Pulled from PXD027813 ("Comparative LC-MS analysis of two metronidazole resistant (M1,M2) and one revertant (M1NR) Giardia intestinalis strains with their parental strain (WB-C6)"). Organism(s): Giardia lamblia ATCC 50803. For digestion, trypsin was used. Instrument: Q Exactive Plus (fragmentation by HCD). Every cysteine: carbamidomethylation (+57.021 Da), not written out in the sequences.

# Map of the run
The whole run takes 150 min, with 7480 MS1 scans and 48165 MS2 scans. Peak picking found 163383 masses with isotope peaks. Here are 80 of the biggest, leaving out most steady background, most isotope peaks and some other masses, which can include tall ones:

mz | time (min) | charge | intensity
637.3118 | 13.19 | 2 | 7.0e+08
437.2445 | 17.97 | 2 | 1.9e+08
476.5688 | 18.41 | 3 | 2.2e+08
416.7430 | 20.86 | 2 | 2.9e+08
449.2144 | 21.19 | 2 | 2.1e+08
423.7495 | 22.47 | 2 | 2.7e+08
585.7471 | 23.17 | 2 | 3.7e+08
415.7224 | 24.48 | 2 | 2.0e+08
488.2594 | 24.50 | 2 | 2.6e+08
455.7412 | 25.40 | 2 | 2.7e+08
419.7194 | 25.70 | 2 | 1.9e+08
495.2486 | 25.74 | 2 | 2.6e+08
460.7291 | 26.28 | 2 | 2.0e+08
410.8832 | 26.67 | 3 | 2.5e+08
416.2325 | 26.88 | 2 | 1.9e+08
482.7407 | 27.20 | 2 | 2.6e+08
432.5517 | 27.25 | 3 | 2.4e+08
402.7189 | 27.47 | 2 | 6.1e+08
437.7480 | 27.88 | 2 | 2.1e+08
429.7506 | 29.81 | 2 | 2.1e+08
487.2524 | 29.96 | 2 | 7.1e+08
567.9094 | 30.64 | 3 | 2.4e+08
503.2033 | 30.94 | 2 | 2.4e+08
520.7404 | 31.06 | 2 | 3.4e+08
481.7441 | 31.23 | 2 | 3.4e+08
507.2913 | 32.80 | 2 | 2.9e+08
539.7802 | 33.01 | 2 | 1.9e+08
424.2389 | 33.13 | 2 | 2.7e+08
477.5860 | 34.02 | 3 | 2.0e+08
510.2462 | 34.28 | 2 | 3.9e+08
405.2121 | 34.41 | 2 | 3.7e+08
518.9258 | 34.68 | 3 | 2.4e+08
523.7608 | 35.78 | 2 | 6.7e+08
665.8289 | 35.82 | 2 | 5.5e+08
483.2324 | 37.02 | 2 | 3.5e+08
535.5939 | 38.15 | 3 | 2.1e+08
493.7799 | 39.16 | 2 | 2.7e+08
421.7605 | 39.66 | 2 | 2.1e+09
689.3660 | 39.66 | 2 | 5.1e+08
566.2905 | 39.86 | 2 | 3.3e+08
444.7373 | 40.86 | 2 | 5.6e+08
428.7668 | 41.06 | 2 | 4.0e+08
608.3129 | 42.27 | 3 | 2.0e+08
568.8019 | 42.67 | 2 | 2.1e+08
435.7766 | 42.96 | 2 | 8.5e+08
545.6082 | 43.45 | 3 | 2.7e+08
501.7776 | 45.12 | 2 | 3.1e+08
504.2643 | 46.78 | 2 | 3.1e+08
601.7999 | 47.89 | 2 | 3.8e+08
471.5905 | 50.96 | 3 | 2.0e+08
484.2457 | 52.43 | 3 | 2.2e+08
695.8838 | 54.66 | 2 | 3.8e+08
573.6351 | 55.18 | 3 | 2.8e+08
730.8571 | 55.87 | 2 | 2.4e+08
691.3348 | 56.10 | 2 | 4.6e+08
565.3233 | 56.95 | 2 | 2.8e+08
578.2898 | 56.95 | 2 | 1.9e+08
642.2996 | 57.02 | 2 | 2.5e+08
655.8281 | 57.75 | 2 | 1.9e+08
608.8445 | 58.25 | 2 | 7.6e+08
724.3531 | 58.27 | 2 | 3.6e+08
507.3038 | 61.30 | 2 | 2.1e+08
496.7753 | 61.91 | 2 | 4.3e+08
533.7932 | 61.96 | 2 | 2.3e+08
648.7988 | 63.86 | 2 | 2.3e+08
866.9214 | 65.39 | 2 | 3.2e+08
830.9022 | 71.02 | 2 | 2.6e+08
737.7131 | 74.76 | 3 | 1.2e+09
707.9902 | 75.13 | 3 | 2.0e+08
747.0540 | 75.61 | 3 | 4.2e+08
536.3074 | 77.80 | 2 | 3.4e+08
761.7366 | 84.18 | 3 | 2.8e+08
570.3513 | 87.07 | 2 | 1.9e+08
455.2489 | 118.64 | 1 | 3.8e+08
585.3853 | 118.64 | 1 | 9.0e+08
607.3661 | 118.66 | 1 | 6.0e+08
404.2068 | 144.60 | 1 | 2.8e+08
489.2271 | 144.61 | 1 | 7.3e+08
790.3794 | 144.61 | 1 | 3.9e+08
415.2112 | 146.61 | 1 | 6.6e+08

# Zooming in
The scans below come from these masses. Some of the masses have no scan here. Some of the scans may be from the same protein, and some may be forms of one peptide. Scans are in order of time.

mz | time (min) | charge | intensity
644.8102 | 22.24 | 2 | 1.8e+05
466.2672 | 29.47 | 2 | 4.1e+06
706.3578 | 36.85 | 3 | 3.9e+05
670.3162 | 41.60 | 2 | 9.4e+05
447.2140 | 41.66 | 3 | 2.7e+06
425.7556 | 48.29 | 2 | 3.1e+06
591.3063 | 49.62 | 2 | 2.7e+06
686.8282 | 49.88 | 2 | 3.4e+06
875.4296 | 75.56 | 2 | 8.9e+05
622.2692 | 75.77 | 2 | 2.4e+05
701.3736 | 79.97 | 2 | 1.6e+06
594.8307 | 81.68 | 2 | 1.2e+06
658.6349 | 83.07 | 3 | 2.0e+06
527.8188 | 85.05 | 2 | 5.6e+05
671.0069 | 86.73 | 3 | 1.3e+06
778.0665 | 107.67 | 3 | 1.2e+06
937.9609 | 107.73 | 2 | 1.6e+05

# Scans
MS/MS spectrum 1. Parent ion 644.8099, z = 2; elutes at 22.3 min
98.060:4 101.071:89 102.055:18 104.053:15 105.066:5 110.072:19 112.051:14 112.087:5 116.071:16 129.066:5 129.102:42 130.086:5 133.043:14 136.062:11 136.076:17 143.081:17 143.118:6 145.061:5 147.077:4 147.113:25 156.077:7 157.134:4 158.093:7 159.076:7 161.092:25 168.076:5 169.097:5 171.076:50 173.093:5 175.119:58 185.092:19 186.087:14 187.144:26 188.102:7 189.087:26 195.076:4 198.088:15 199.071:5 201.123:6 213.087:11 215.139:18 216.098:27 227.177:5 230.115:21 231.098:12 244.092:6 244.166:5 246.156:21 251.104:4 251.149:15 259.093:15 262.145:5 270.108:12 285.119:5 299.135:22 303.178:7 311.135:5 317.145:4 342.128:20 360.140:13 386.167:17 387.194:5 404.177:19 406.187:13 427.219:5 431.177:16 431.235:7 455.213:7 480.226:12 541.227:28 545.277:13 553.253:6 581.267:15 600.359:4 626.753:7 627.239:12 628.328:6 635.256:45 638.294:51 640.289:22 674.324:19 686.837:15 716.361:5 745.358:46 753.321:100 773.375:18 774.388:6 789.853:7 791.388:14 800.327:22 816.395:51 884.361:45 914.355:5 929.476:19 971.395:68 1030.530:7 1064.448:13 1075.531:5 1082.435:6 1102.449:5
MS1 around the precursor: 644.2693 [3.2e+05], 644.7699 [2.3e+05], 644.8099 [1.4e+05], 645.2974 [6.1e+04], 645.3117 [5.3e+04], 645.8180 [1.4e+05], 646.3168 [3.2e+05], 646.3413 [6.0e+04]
Explained peaks:
| m/z | ion |
|---|---|
| 101.071 | immonium Q |
| 102.055 | a1+ |
| 112.087 | immonium R-NH3 |
| 158.093 | y1-NH3+ |
| 175.119 | y1+ |
| 231.098 | a2+ |
| 259.093 | b2+ |
| 303.178 | y2+ |
| 342.128 | b3-H2O+ |
| 360.140 | b3+ |
| 431.235 | y3+ |
| 455.213 | b4-H2O+ |
| 545.277 | y4+ |
| 674.324 | y5+ |
| 745.358 | y6+ |
| 816.395 | y7+ |
| 929.476 | y8+ |
| 1030.530 | y9+ |
Assignment: EETLAAENQQR (99%)
Protein: Uncharacterized protein (GL50803_0017484, A8BFH2)

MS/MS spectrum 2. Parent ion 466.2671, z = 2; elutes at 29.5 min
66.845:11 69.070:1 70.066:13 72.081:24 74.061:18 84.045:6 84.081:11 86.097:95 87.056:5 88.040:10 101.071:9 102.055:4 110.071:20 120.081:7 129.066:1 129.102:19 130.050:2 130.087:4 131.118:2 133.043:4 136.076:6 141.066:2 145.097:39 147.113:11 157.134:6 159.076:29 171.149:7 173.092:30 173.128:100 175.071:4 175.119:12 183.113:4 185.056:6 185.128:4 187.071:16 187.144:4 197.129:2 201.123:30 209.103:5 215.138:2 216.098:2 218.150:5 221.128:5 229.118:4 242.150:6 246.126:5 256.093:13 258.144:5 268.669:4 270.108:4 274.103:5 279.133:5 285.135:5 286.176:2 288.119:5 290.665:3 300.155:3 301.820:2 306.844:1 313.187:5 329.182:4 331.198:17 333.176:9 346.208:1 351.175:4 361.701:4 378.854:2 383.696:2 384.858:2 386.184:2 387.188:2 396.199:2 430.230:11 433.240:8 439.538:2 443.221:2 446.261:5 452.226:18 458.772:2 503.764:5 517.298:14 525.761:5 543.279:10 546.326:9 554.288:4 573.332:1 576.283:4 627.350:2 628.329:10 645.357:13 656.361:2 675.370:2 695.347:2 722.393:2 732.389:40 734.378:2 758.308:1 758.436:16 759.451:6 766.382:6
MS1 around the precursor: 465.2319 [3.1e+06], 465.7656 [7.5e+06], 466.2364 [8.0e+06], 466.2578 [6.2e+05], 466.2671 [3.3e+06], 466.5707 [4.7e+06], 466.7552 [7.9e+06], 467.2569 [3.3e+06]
Explained peaks:
| m/z | ion |
|---|---|
| 74.061 | a1+ |
| 84.045 | immonium E-H2O |
| 84.081 | immonium K-NH3 |
| 86.097 | immonium L/I |
| 101.071 | immonium Q |
| 102.055 | immonium E |
| 129.102 | y1-H2O+ |
| 130.087 | y1-NH3+ |
| 145.097 | a2+ |
| 147.113 | y1+ |
| 173.092 | b2+ |
| 242.150 | internal AIG |
| 258.144 | y2-H2O+ |
| 286.176 | b3+ |
| 300.155 | internal IGE |
| 313.187 | internal AIQ |
| 333.176 | y3+ |
| 446.261 | y4+ |
| 517.298 | y5+ |
| 627.350 | y6-H2O+ |
| 628.329 | y6-NH3+ |
| 645.357 | y6+ |
| 758.436 | y7+ |
Assignment: TAIQAIGEK with an M+1 precursor (99%)
Protein: Uncharacterized protein (GL50803_0022543, A8BCJ6)

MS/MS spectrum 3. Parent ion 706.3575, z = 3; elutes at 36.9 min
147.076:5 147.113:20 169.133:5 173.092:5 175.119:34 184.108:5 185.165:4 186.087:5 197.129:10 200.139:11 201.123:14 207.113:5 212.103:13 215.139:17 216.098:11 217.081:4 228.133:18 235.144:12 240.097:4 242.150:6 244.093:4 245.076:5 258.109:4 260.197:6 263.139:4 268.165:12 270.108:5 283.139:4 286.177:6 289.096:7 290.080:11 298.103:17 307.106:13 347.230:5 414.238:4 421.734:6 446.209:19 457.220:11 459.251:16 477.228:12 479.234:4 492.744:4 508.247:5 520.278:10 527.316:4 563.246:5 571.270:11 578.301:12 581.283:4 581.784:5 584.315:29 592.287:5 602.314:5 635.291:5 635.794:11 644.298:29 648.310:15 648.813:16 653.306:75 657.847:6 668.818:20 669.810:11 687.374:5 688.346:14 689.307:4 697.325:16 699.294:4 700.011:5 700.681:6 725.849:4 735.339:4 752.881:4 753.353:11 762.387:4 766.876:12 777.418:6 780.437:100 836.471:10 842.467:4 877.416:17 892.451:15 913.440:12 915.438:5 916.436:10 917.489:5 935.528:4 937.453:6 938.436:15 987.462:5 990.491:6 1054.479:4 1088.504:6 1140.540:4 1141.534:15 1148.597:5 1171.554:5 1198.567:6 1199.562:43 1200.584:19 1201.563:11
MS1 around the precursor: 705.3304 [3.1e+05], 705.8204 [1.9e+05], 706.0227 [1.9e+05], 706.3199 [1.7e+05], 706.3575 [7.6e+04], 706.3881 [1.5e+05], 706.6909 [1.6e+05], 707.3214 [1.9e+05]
Explained peaks:
| m/z | ion |
|---|---|
| 175.119 | y1+ |
| 457.220 | b8++ |
| 459.251 | y9++ |
| 492.744 | b9++ |
| 584.315 | y6+ |
| 602.314 | y12++ |
| 668.818 | b12++ |
| 766.876 | b14++ |
| 780.437 | y8+ |
| 913.440 | b8+ |
| 917.489 | y9+ |
| 1054.479 | b10-NH3+ |
| 1199.562 | b11+ |
Assignment: RDQELAAEASQHPVPSGPAR with an M+1 precursor (85%)
Protein: Uncharacterized protein (GL50803_007566, A0A644F198)

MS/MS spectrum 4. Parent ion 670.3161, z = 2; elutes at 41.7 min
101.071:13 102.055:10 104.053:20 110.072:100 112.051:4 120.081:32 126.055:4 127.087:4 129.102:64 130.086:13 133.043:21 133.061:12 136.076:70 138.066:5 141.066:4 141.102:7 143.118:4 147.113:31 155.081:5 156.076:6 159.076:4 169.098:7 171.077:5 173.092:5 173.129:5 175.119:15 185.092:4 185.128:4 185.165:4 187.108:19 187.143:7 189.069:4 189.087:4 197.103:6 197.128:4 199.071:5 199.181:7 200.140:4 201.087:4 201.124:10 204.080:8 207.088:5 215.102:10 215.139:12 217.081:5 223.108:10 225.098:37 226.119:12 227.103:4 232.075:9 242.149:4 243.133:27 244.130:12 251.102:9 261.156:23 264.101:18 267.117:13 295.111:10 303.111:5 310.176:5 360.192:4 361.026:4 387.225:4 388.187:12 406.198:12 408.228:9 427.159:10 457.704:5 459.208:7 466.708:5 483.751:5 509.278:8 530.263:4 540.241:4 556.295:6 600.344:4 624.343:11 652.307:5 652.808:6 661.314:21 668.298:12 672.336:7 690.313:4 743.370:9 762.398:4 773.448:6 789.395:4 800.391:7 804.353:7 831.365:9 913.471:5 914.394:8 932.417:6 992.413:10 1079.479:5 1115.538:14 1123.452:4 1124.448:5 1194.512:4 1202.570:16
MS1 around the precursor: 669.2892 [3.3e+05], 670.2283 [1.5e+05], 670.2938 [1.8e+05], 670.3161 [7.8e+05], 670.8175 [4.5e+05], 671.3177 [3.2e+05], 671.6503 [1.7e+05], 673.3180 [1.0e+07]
Explained peaks:
| m/z | ion |
|---|---|
| 110.072 | immonium H |
| 120.081 | immonium F |
| 129.102 | y1-H2O+ |
| 130.086 | y1-NH3+ |
| 136.076 | immonium Y |
| 147.113 | y1+ |
| 197.103 | a2+ |
| 207.088 | b2-H2O+ |
| 225.098 | b2+ |
| 242.149 | internal LGA |
| 244.130 | y2-NH3+ |
| 261.156 | y2+ |
| 408.228 | y3+ |
| 427.159 | b4+ |
| 457.704 | b9-H2O++ |
| 466.708 | b9++ |
| 509.278 | y4+ |
| 540.241 | b5+ |
| 661.314 | parent-H2O++ |
| 668.298 | b7+ |
| 672.336 | y5+ |
| 743.370 | y6+ |
| 800.391 | y7+ |
| 831.365 | b8+ |
| 913.471 | y8+ |
| 914.394 | b9-H2O+ |
| 932.417 | b9+ |
| 1079.479 | b10+ |
| 1115.538 | y10+ |
| 1202.570 | y11+ |
Assignment: HSSDLGAYTFNK (99%)
Protein: Uncharacterized protein (GL50803_0022543, A8BCJ6)

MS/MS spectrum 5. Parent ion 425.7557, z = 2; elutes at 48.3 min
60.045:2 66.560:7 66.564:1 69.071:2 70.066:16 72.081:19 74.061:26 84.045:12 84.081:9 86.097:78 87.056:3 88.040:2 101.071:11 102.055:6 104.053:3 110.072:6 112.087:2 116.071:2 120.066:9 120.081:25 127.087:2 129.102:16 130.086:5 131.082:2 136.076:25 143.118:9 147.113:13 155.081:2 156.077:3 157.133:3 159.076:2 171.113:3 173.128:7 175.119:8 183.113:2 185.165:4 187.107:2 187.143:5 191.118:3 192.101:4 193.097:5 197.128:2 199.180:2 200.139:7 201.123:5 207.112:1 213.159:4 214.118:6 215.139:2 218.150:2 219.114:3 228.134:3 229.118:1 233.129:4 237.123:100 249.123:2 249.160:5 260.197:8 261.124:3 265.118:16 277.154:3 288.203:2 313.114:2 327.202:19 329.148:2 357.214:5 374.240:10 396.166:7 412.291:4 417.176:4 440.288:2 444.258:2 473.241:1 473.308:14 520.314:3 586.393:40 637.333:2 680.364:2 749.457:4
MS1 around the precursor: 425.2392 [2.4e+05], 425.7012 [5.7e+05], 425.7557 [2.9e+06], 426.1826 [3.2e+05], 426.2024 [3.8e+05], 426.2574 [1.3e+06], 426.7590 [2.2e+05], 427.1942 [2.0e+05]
Explained peaks:
| m/z | ion |
|---|---|
| 72.081 | immonium V |
| 74.061 | a1+ |
| 84.081 | immonium K-NH3 |
| 86.097 | immonium L/I |
| 87.056 | immonium N |
| 129.102 | y1-H2O+ |
| 130.086 | y1-NH3+ |
| 136.076 | immonium Y |
| 147.113 | y1+ |
| 185.165 | internal LV-CO |
| 200.139 | internal NI-CO |
| 213.159 | internal LV |
| 214.118 | internal VN |
| 228.134 | internal NI |
| 237.123 | a2+ |
| 249.160 | internal YL-CO |
| 260.197 | y2+ |
| 265.118 | b2+ |
| 277.154 | internal YL |
| 327.202 | internal LVN |
| 357.214 | y3-NH3+ |
| 374.240 | y3+ |
| 440.288 | internal LVNI |
| 473.308 | y4+ |
| 586.393 | y5+ |
| 749.457 | y6+ |
Assignment: TYLVNIK (99%)
Protein: Uncharacterized protein (GL50803_0022543, A8BCJ6)

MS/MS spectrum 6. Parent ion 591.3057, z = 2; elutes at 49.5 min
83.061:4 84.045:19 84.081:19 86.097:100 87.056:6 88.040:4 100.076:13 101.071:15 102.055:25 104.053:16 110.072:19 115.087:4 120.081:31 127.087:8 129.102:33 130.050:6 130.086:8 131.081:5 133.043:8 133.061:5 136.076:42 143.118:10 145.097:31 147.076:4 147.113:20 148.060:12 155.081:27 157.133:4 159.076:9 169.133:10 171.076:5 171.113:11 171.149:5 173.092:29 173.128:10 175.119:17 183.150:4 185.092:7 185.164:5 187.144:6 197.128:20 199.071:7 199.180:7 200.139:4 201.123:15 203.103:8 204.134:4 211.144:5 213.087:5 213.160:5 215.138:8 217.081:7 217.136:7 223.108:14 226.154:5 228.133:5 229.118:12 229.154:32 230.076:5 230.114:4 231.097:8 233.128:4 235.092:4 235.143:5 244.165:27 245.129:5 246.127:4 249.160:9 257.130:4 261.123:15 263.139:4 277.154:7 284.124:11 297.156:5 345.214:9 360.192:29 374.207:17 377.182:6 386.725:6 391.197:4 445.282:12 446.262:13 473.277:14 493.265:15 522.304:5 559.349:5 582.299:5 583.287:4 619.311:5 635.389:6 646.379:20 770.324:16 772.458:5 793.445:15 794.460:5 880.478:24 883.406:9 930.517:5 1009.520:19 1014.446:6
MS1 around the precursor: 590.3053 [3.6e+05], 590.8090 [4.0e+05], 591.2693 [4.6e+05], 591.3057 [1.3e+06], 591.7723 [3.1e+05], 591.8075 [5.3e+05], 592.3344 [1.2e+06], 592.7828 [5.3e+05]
Explained peaks:
| m/z | ion |
|---|---|
| 84.045 | immonium E-H2O |
| 84.081 | immonium K-NH3 |
| 86.097 | immonium L/I |
| 102.055 | immonium E |
| 120.081 | immonium F |
| 129.102 | y1-H2O+ |
| 130.086 | y1-NH3+ |
| 145.097 | a2+ |
| 147.113 | y1+ |
| 155.081 | b2-H2O+ |
| 173.092 | b2+ |
| 226.154 | y2-H2O+ |
| 244.165 | y2+ |
| 284.124 | b3-H2O+ |
| 345.214 | y3+ |
| 446.262 | y4+ |
| 559.349 | y5+ |
| 582.299 | parent-H2O++ |
| 646.379 | y6+ |
| 793.445 | y7+ |
| 880.478 | y8+ |
| 1009.520 | y9+ |
Assignment: ATESFSITTPK (99%)
Protein: Uncharacterized protein (GL50803_0022543, A8BCJ6)

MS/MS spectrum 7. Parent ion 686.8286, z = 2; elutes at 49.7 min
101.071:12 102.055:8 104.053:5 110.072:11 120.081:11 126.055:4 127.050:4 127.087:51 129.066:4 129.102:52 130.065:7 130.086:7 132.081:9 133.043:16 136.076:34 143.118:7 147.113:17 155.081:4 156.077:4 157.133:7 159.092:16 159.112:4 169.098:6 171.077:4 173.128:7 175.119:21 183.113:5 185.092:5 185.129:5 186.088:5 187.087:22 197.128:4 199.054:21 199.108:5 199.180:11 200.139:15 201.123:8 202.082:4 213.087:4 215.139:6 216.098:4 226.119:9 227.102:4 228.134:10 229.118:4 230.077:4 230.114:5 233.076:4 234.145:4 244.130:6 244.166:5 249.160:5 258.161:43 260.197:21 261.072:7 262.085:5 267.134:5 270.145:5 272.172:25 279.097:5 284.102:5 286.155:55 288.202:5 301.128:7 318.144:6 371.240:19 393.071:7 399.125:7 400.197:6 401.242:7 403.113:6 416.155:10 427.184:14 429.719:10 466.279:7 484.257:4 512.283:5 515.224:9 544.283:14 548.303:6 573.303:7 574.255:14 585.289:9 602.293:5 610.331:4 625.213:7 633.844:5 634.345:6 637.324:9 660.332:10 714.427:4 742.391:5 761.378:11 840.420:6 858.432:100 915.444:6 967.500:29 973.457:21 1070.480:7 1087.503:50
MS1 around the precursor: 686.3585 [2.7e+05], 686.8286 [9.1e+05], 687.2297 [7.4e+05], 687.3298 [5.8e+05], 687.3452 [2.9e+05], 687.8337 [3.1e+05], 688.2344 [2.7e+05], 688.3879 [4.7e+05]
Explained peaks:
| m/z | ion |
|---|---|
| 159.092 | immonium W |
| 175.119 | y1+ |
| 258.161 | a2+ |
| 272.172 | y2+ |
| 286.155 | b2+ |
| 371.240 | y3+ |
| 400.197 | b3+ |
| 416.155 | internal WND |
| 429.719 | y8++ |
| 515.224 | b4+ |
| 573.303 | y5+ |
| 660.332 | y6+ |
| 761.378 | y7+ |
| 840.420 | y8-H2O+ |
| 858.432 | y8+ |
| 973.457 | y9+ |
| 1070.480 | y10-NH3+ |
| 1087.503 | y10+ |
Assignment: VWNDPTSSDVPR (99%)
Protein: Uncharacterized protein (GL50803_0022543, A8BCJ6)

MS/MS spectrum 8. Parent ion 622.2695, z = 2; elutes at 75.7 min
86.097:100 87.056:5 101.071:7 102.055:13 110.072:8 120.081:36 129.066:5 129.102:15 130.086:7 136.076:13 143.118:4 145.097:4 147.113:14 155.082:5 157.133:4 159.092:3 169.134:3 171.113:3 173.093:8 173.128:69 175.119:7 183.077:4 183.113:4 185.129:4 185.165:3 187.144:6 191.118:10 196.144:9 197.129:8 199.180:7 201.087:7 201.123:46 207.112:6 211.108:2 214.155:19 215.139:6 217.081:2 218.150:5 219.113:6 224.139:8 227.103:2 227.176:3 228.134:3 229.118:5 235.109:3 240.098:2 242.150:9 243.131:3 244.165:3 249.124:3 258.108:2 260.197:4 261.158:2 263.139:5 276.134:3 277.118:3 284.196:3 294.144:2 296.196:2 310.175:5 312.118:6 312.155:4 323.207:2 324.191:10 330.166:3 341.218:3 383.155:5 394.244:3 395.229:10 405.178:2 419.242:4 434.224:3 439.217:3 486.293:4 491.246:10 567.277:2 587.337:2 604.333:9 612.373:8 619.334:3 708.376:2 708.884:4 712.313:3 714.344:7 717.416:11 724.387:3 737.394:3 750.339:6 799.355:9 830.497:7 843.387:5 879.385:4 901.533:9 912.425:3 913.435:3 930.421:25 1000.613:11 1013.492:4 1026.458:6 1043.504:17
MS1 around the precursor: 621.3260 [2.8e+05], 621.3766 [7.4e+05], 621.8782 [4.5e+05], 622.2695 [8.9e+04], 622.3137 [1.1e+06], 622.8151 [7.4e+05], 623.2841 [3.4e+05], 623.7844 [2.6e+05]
Explained peaks: -
Assignment: unknown

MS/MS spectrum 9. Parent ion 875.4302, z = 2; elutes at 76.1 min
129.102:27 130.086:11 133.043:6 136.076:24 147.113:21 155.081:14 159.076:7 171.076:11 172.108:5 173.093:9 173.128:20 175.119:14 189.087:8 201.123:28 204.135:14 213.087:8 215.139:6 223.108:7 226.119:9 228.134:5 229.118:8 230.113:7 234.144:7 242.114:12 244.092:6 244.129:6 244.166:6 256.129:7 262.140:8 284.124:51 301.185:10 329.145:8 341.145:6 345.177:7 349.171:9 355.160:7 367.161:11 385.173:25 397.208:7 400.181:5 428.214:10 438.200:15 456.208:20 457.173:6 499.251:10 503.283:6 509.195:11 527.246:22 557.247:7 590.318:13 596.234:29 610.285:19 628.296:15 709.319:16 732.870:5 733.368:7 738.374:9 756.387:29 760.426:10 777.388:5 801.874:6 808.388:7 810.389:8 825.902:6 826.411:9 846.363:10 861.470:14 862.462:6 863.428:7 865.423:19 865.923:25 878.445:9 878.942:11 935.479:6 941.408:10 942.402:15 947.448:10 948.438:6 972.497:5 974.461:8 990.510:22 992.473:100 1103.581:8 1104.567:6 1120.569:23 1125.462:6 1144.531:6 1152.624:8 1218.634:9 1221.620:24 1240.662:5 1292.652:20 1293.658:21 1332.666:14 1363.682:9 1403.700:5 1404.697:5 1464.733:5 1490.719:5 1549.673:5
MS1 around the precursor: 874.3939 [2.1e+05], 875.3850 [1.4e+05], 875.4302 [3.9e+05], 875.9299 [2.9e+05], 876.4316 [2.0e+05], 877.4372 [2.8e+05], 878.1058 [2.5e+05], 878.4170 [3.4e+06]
Explained peaks:
| m/z | ion |
|---|---|
| 129.102 | y1-H2O+ |
| 130.086 | y1-NH3+ |
| 147.113 | y1+ |
| 171.076 | b2-H2O+ |
| 189.087 | b2+ |
| 204.135 | y2+ |
| 242.114 | b3-H2O+ |
| 329.145 | b4-H2O+ |
| 400.181 | b5-H2O+ |
| 503.283 | y5+ |
| 590.318 | y6+ |
| 760.426 | y8+ |
| 861.470 | y9+ |
| 972.497 | y10-H2O+ |
| 990.510 | y10+ |
| 1218.634 | y12+ |
| 1332.666 | y13+ |
| 1403.700 | y14+ |
| 1404.697 | y14+ isotope |
| 1490.719 | y15+ |
Assignment: STASANDIETGISDAIGK (99%)
Protein: Uncharacterized protein (GL50803_0022543, A8BCJ6)

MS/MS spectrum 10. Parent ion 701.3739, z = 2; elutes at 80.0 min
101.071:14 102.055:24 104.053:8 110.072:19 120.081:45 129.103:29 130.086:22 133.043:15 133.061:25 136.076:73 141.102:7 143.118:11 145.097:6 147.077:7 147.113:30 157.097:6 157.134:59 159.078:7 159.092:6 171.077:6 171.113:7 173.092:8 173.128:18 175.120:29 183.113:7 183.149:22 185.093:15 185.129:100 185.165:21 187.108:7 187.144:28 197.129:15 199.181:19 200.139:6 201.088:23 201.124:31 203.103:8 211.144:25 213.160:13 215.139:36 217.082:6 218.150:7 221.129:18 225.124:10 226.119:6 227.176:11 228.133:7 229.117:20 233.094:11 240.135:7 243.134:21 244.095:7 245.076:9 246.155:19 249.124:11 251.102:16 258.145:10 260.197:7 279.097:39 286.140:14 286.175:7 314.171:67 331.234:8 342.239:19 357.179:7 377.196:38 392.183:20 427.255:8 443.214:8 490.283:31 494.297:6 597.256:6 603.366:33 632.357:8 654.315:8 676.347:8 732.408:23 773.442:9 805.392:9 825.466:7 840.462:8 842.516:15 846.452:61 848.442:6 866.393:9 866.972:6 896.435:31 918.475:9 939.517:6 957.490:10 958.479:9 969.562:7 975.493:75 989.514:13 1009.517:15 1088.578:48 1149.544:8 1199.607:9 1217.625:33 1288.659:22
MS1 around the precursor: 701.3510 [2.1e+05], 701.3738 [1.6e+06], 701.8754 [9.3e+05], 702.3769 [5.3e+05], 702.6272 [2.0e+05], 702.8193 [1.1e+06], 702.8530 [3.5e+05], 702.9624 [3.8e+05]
Explained peaks:
| m/z | ion |
|---|---|
| 102.055 | immonium E |
| 104.053 | immonium M |
| 157.134 | a2+ |
| 175.120 | y1+ |
| 185.129 | b2+ |
| 246.155 | y2+ |
| 286.175 | a3+ |
| 314.171 | b3+ |
| 357.179 | internal LEN |
| 377.196 | y3+ |
| 427.255 | b4+ |
| 443.214 | internal AELE |
| 490.283 | y4+ |
| 603.366 | y5+ |
| 732.408 | y6+ |
| 846.452 | y7+ |
| 957.490 | y8-H2O+ |
| 975.493 | y8+ |
| 1088.578 | y9+ |
| 1199.607 | y10-H2O+ |
| 1217.625 | y10+ |
| 1288.659 | y11+ |
Assignment: IAELENELLMAR (99%)
Protein: Uncharacterized protein (GL50803_007566, A0A644F198)

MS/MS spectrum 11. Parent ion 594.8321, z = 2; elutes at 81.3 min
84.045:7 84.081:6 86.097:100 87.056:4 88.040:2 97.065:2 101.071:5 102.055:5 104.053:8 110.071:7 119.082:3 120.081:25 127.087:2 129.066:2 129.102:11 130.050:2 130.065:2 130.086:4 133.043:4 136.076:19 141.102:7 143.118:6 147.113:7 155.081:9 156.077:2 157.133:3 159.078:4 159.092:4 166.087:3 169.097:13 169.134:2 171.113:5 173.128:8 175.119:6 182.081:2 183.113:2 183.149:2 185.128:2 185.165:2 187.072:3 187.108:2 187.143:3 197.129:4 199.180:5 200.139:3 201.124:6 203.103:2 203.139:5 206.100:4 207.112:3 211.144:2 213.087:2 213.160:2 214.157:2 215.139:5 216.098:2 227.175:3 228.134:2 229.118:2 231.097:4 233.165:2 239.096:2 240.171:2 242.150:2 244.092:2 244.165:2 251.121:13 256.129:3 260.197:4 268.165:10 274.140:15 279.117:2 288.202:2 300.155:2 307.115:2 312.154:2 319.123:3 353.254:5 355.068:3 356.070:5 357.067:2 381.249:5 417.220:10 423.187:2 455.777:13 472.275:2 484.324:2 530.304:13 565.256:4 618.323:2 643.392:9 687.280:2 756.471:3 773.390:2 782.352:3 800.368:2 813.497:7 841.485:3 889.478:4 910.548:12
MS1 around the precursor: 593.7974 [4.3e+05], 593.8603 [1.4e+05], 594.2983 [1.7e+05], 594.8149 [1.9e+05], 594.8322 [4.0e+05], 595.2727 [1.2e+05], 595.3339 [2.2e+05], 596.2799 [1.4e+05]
Explained peaks:
| m/z | ion |
|---|---|
| 86.097 | immonium L/I |
| 87.056 | immonium N |
| 104.053 | immonium M |
| 120.081 | immonium F |
| 175.119 | y1+ |
| 251.121 | a2+ |
| 268.165 | internal PGL |
| 279.117 | b2+ |
| 381.249 | internal PGLI |
| 417.220 | y4+ |
| 455.777 | y9++ |
| 530.304 | y5+ |
| 643.392 | y6+ |
| 756.471 | y7+ |
| 813.497 | y8+ |
| 910.548 | y9+ |
Assignment: MFPGLILGNAR (99%)
Protein: Uncharacterized protein (GL50803_0022543, A8BCJ6)

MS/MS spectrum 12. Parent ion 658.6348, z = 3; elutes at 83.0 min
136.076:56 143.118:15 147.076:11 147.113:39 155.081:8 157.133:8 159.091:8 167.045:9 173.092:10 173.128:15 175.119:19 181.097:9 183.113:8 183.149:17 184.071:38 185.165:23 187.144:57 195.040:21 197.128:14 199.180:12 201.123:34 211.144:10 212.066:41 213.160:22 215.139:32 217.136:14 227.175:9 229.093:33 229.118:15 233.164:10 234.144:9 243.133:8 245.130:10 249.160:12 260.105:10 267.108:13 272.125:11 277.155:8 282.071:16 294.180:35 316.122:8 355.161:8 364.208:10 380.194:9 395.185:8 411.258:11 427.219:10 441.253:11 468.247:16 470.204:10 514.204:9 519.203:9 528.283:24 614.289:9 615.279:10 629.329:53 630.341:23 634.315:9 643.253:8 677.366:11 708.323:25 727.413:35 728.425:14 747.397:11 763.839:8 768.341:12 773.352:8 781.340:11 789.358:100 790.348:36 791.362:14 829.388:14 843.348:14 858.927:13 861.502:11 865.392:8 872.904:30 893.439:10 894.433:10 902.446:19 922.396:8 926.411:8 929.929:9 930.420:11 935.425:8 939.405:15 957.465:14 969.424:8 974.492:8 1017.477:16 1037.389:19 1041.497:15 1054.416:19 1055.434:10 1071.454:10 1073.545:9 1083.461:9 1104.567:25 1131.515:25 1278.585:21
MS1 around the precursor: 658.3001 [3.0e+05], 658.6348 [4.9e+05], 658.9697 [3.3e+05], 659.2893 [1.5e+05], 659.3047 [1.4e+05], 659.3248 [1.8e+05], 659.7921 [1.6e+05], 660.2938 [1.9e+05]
Explained peaks:
| m/z | ion |
|---|---|
| 147.113 | y1+ |
| 212.066 | b2-NH3+ |
| 229.093 | b2+ |
| 277.155 | y2-NH3+ |
| 294.180 | y2+ |
| 316.122 | b3+ |
| 380.194 | internal LEH |
| 395.185 | y6++ |
| 441.253 | y3+ |
| 470.204 | b8-NH3++ |
| 514.204 | internal HFND |
| 528.283 | y4+ |
| 629.329 | y5+ |
| 708.323 | y11++ |
| 763.839 | y12-H2O++ |
| 789.358 | y6+ |
| 829.388 | y13++ |
| 872.904 | y14++ |
| 902.446 | y7+ |
| 929.929 | y15++ |
| 939.405 | b8-NH3+ |
| 1017.477 | y8+ |
| 1054.416 | b9-NH3+ |
| 1071.454 | b9+ |
| 1131.515 | y9+ |
| 1278.585 | y10+ |
Assignment: NNSLEHFNDLCTSFFK with an M+1 precursor (99%)
Protein: Uncharacterized protein (GL50803_0022543, A8BCJ6)

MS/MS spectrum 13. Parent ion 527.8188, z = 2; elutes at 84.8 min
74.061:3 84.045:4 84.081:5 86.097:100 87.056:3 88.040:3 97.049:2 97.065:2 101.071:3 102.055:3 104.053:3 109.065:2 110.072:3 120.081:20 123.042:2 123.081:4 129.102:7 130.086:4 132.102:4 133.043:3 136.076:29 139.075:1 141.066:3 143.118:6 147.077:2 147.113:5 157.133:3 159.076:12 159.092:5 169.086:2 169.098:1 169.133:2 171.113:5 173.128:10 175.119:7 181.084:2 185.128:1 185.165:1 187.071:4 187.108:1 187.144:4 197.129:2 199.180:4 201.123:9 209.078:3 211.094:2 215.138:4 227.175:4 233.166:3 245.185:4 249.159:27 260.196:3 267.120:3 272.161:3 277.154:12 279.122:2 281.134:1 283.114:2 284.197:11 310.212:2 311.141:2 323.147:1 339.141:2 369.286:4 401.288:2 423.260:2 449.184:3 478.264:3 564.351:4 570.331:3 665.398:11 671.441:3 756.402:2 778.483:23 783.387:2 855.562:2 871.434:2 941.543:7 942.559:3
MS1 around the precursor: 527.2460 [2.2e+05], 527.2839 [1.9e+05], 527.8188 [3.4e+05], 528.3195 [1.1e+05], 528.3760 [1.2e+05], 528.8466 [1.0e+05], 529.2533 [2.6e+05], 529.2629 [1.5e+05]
Explained peaks:
| m/z | ion |
|---|---|
| 74.061 | immonium T |
| 86.097 | immonium L/I |
| 136.076 | immonium Y |
| 175.119 | y1+ |
| 187.144 | internal LT-CO |
| 197.129 | internal LT-H2O |
| 199.180 | internal LL-CO |
| 215.138 | internal LT |
| 227.175 | internal LL |
| 249.159 | a2+ |
| 277.154 | b2+ |
| 401.288 | y3+ |
| 564.351 | y4+ |
| 665.398 | y5+ |
| 778.483 | y6+ |
| 941.543 | y7+ |
Assignment: IYLTYLLR (99%)
Protein: Uncharacterized protein (GL50803_0022543, A8BCJ6)

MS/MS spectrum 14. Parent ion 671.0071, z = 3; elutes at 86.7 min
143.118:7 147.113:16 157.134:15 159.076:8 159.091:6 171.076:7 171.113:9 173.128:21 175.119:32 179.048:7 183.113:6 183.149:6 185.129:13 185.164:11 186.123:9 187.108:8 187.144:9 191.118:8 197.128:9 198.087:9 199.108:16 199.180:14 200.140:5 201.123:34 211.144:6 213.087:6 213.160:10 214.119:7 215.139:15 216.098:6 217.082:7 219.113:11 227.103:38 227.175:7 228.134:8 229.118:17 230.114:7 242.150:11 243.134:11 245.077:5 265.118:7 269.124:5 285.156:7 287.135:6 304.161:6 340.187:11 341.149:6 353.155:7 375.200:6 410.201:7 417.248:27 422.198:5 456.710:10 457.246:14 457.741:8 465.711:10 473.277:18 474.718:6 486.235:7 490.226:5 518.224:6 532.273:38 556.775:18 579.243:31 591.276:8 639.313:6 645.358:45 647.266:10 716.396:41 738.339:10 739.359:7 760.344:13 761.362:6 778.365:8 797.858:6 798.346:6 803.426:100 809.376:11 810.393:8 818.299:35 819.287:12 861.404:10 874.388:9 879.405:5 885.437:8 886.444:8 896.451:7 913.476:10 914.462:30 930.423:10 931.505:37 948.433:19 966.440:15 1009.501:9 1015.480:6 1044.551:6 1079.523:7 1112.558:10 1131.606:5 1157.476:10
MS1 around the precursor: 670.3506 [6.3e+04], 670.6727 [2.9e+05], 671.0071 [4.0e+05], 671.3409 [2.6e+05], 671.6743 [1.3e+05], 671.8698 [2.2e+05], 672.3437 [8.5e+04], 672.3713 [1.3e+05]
Explained peaks:
| m/z | ion |
|---|---|
| 175.119 | y1+ |
| 265.118 | a2+ |
| 287.135 | y2-NH3+ |
| 304.161 | y2+ |
| 417.248 | y3+ |
| 457.246 | y8-H2O++ |
| 457.741 | y8-NH3++ |
| 474.718 | b8-H2O++ |
| 518.224 | b4-H2O+ |
| 532.273 | y4+ |
| 645.358 | y5+ |
| 647.266 | b5-H2O+ |
| 716.396 | y6+ |
| 760.344 | b6-H2O+ |
| 778.365 | b6+ |
| 803.426 | y7+ |
| 861.404 | b7-H2O+ |
| 879.405 | b7+ |
| 913.476 | y8-H2O+ |
| 914.462 | y8-NH3+ |
| 948.433 | b8-H2O+ |
| 966.440 | b8+ |
| 1079.523 | b9+ |
| 1131.606 | y10+ |
Assignment: EYKDEITSLQSALDLER with an M+1 precursor (99%)
Protein: Uncharacterized protein (GL50803_007566, A0A644F198)

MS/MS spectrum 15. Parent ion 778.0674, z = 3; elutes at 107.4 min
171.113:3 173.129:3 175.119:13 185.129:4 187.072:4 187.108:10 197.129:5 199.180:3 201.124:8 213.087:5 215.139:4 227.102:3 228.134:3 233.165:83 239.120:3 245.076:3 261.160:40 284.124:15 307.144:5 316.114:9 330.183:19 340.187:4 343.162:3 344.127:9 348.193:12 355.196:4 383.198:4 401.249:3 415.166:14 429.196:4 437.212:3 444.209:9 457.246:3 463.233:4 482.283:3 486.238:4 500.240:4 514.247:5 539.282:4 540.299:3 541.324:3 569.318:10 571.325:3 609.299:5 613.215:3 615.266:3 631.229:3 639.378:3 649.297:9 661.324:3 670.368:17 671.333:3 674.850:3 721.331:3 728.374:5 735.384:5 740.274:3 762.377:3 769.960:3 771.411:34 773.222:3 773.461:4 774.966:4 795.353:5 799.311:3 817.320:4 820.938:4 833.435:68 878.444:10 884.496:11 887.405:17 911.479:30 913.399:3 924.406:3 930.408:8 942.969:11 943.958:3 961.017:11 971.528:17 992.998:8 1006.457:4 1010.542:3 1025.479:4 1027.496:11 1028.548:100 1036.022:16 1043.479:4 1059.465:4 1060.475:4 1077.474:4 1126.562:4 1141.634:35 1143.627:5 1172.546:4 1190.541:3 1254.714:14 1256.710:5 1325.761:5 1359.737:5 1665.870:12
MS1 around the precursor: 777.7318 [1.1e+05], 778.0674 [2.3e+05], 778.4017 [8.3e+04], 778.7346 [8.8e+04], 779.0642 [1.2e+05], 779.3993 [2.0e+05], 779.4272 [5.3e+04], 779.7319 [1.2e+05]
Explained peaks:
| m/z | ion |
|---|---|
| 171.113 | internal IG |
| 173.129 | internal LS-CO |
| 175.119 | y1+ |
| 185.129 | internal AL |
| 187.072 | internal DA |
| 187.108 | internal SV |
| 197.129 | internal IT-H2O |
| 201.124 | internal LS |
| 215.139 | internal IT |
| 233.165 | a2+ |
| 245.076 | internal ED |
| 261.160 | b2+ |
| 316.114 | internal EDA |
| 330.183 | b3-H2O+ |
| 348.193 | b3+ |
| 429.196 | internal DEAL |
| 482.283 | y4+ |
| 569.318 | y5+ |
| 571.325 | y11++ |
| 670.368 | y6+ |
| 762.377 | b7+ |
| 771.411 | y7+ |
| 820.938 | y16++ |
| 878.444 | y17++ |
| 884.496 | y8+ |
| 942.969 | y18++ |
| 971.528 | y9+ |
| 1010.542 | y10-H2O+ |
| 1027.496 | y20-NH3++ |
| 1028.548 | y10+ |
| 1036.022 | y20++ |
| 1059.465 | b10-H2O+ |
| 1060.475 | b10-H2O+ isotope |
| 1077.474 | b10+ |
| 1141.634 | y11+ |
| 1172.546 | b11-H2O+ |
| 1190.541 | b11+ |
| 1254.714 | y12+ |
| 1325.761 | y13+ |
Assignment: FLSVEDADEALIGSITTSVAHR with an M+1 precursor (99%)
Protein: Uncharacterized protein (GL50803_0022543, A8BCJ6)

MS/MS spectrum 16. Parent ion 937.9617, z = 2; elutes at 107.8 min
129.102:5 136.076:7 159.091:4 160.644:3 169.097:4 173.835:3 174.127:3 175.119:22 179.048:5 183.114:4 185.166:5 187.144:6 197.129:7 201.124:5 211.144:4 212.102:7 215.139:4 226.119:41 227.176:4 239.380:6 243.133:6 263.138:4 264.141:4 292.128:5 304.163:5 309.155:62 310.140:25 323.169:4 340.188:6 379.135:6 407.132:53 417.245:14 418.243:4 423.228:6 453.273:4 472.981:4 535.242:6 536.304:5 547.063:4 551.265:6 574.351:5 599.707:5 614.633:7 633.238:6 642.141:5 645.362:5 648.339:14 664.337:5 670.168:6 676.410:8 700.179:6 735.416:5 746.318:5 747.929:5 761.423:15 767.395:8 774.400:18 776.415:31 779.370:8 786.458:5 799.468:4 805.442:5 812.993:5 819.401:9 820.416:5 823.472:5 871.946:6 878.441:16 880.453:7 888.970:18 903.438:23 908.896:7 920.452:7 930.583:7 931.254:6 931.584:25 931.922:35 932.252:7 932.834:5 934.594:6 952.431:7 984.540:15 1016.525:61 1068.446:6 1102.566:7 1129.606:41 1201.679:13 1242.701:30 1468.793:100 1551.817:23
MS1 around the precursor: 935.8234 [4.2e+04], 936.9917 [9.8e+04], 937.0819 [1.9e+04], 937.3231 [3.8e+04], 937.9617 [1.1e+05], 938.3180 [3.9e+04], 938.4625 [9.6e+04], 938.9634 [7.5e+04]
Explained peaks:
| m/z | ion |
|---|---|
| 175.119 | y1+ |
| 215.139 | internal EL-CO |
| 226.119 | b2+ |
| 227.176 | internal LI |
| 243.133 | internal EL |
| 304.163 | y2+ |
| 309.155 | b3-H3PO4+ |
| 340.188 | internal PEL |
| 379.135 | a3+ |
| 407.132 | b3+ |
| 417.245 | y3+ |
| 453.273 | internal PELI |
| 535.242 | b5-H3PO4+ |
| 633.238 | b5+ |
| 645.362 | y5+ |
| 648.339 | b6-H3PO4+ |
| 746.318 | b6+ |
| 761.423 | b7-H3PO4+ |
| 774.400 | y6+ |
| 776.415 | y13-H3PO4++ |
| 888.970 | parent-H3PO4++ |
| 903.438 | y7+ |
| 1016.525 | y8+ |
| 1129.606 | y9+ |
| 1242.701 | y10+ |
| 1468.793 | y12+ |
| 1551.817 | y13-H3PO4+ |
Assignment: PQT(ph)PELIIEEIDIER (99%)
Protein: Uncharacterized protein (GL50803_007566, A0A644F198)

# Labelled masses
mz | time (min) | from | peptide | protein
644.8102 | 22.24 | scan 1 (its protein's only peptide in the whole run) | EETLAAENQQR | Uncharacterized protein (A8BFH2) (rests on one peptide)
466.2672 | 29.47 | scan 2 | TAIQAIGEK with an M+1 precursor | Uncharacterized protein (A8BCJ6)
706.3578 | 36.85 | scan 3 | RDQELAAEASQHPVPSGPAR with an M+1 precursor | Uncharacterized protein (A0A644F198)
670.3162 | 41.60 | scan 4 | HSSDLGAYTFNK | Uncharacterized protein (A8BCJ6)
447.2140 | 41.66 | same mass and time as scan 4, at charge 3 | HSSDLGAYTFNK | Uncharacterized protein (A8BCJ6)
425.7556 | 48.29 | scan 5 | TYLVNIK | Uncharacterized protein (A8BCJ6)
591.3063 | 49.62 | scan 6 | ATESFSITTPK | Uncharacterized protein (A8BCJ6)
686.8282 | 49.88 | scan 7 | VWNDPTSSDVPR | Uncharacterized protein (A8BCJ6)
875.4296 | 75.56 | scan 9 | STASANDIETGISDAIGK | Uncharacterized protein (A8BCJ6)
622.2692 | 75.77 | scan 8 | not assigned | -
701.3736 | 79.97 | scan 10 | IAELENELLMAR | Uncharacterized protein (A0A644F198)
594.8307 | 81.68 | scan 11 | MFPGLILGNAR | Uncharacterized protein (A8BCJ6)
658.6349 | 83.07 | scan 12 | NNSLEHFNDLCTSFFK with an M+1 precursor | Uncharacterized protein (A8BCJ6)
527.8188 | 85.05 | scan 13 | IYLTYLLR | Uncharacterized protein (A8BCJ6)
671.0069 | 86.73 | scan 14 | EYKDEITSLQSALDLER with an M+1 precursor | Uncharacterized protein (A0A644F198)
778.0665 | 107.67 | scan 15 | FLSVEDADEALIGSITTSVAHR with an M+1 precursor | Uncharacterized protein (A8BCJ6)
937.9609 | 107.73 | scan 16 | PQT(ph)PELIIEEIDIER | Uncharacterized protein (A0A644F198)

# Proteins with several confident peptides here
- Scans 2, 4, 5, 6, 7, 9, 11, 12, 13 and 15: 10 peptides of Uncharacterized protein (GL50803_0022543, A8BCJ6). These scans cover residues 72-80, 133-144, 181-191, 358-373, 387-398, 416-433, 451-472, 522-539 and 576-583 of its 1310 residues.
- Scans 3, 10, 14 and 16: 4 peptides of Uncharacterized protein (GL50803_007566, A0A644F198). These scans cover residues 2-33, 43-54 and 79-98 of its 245 residues.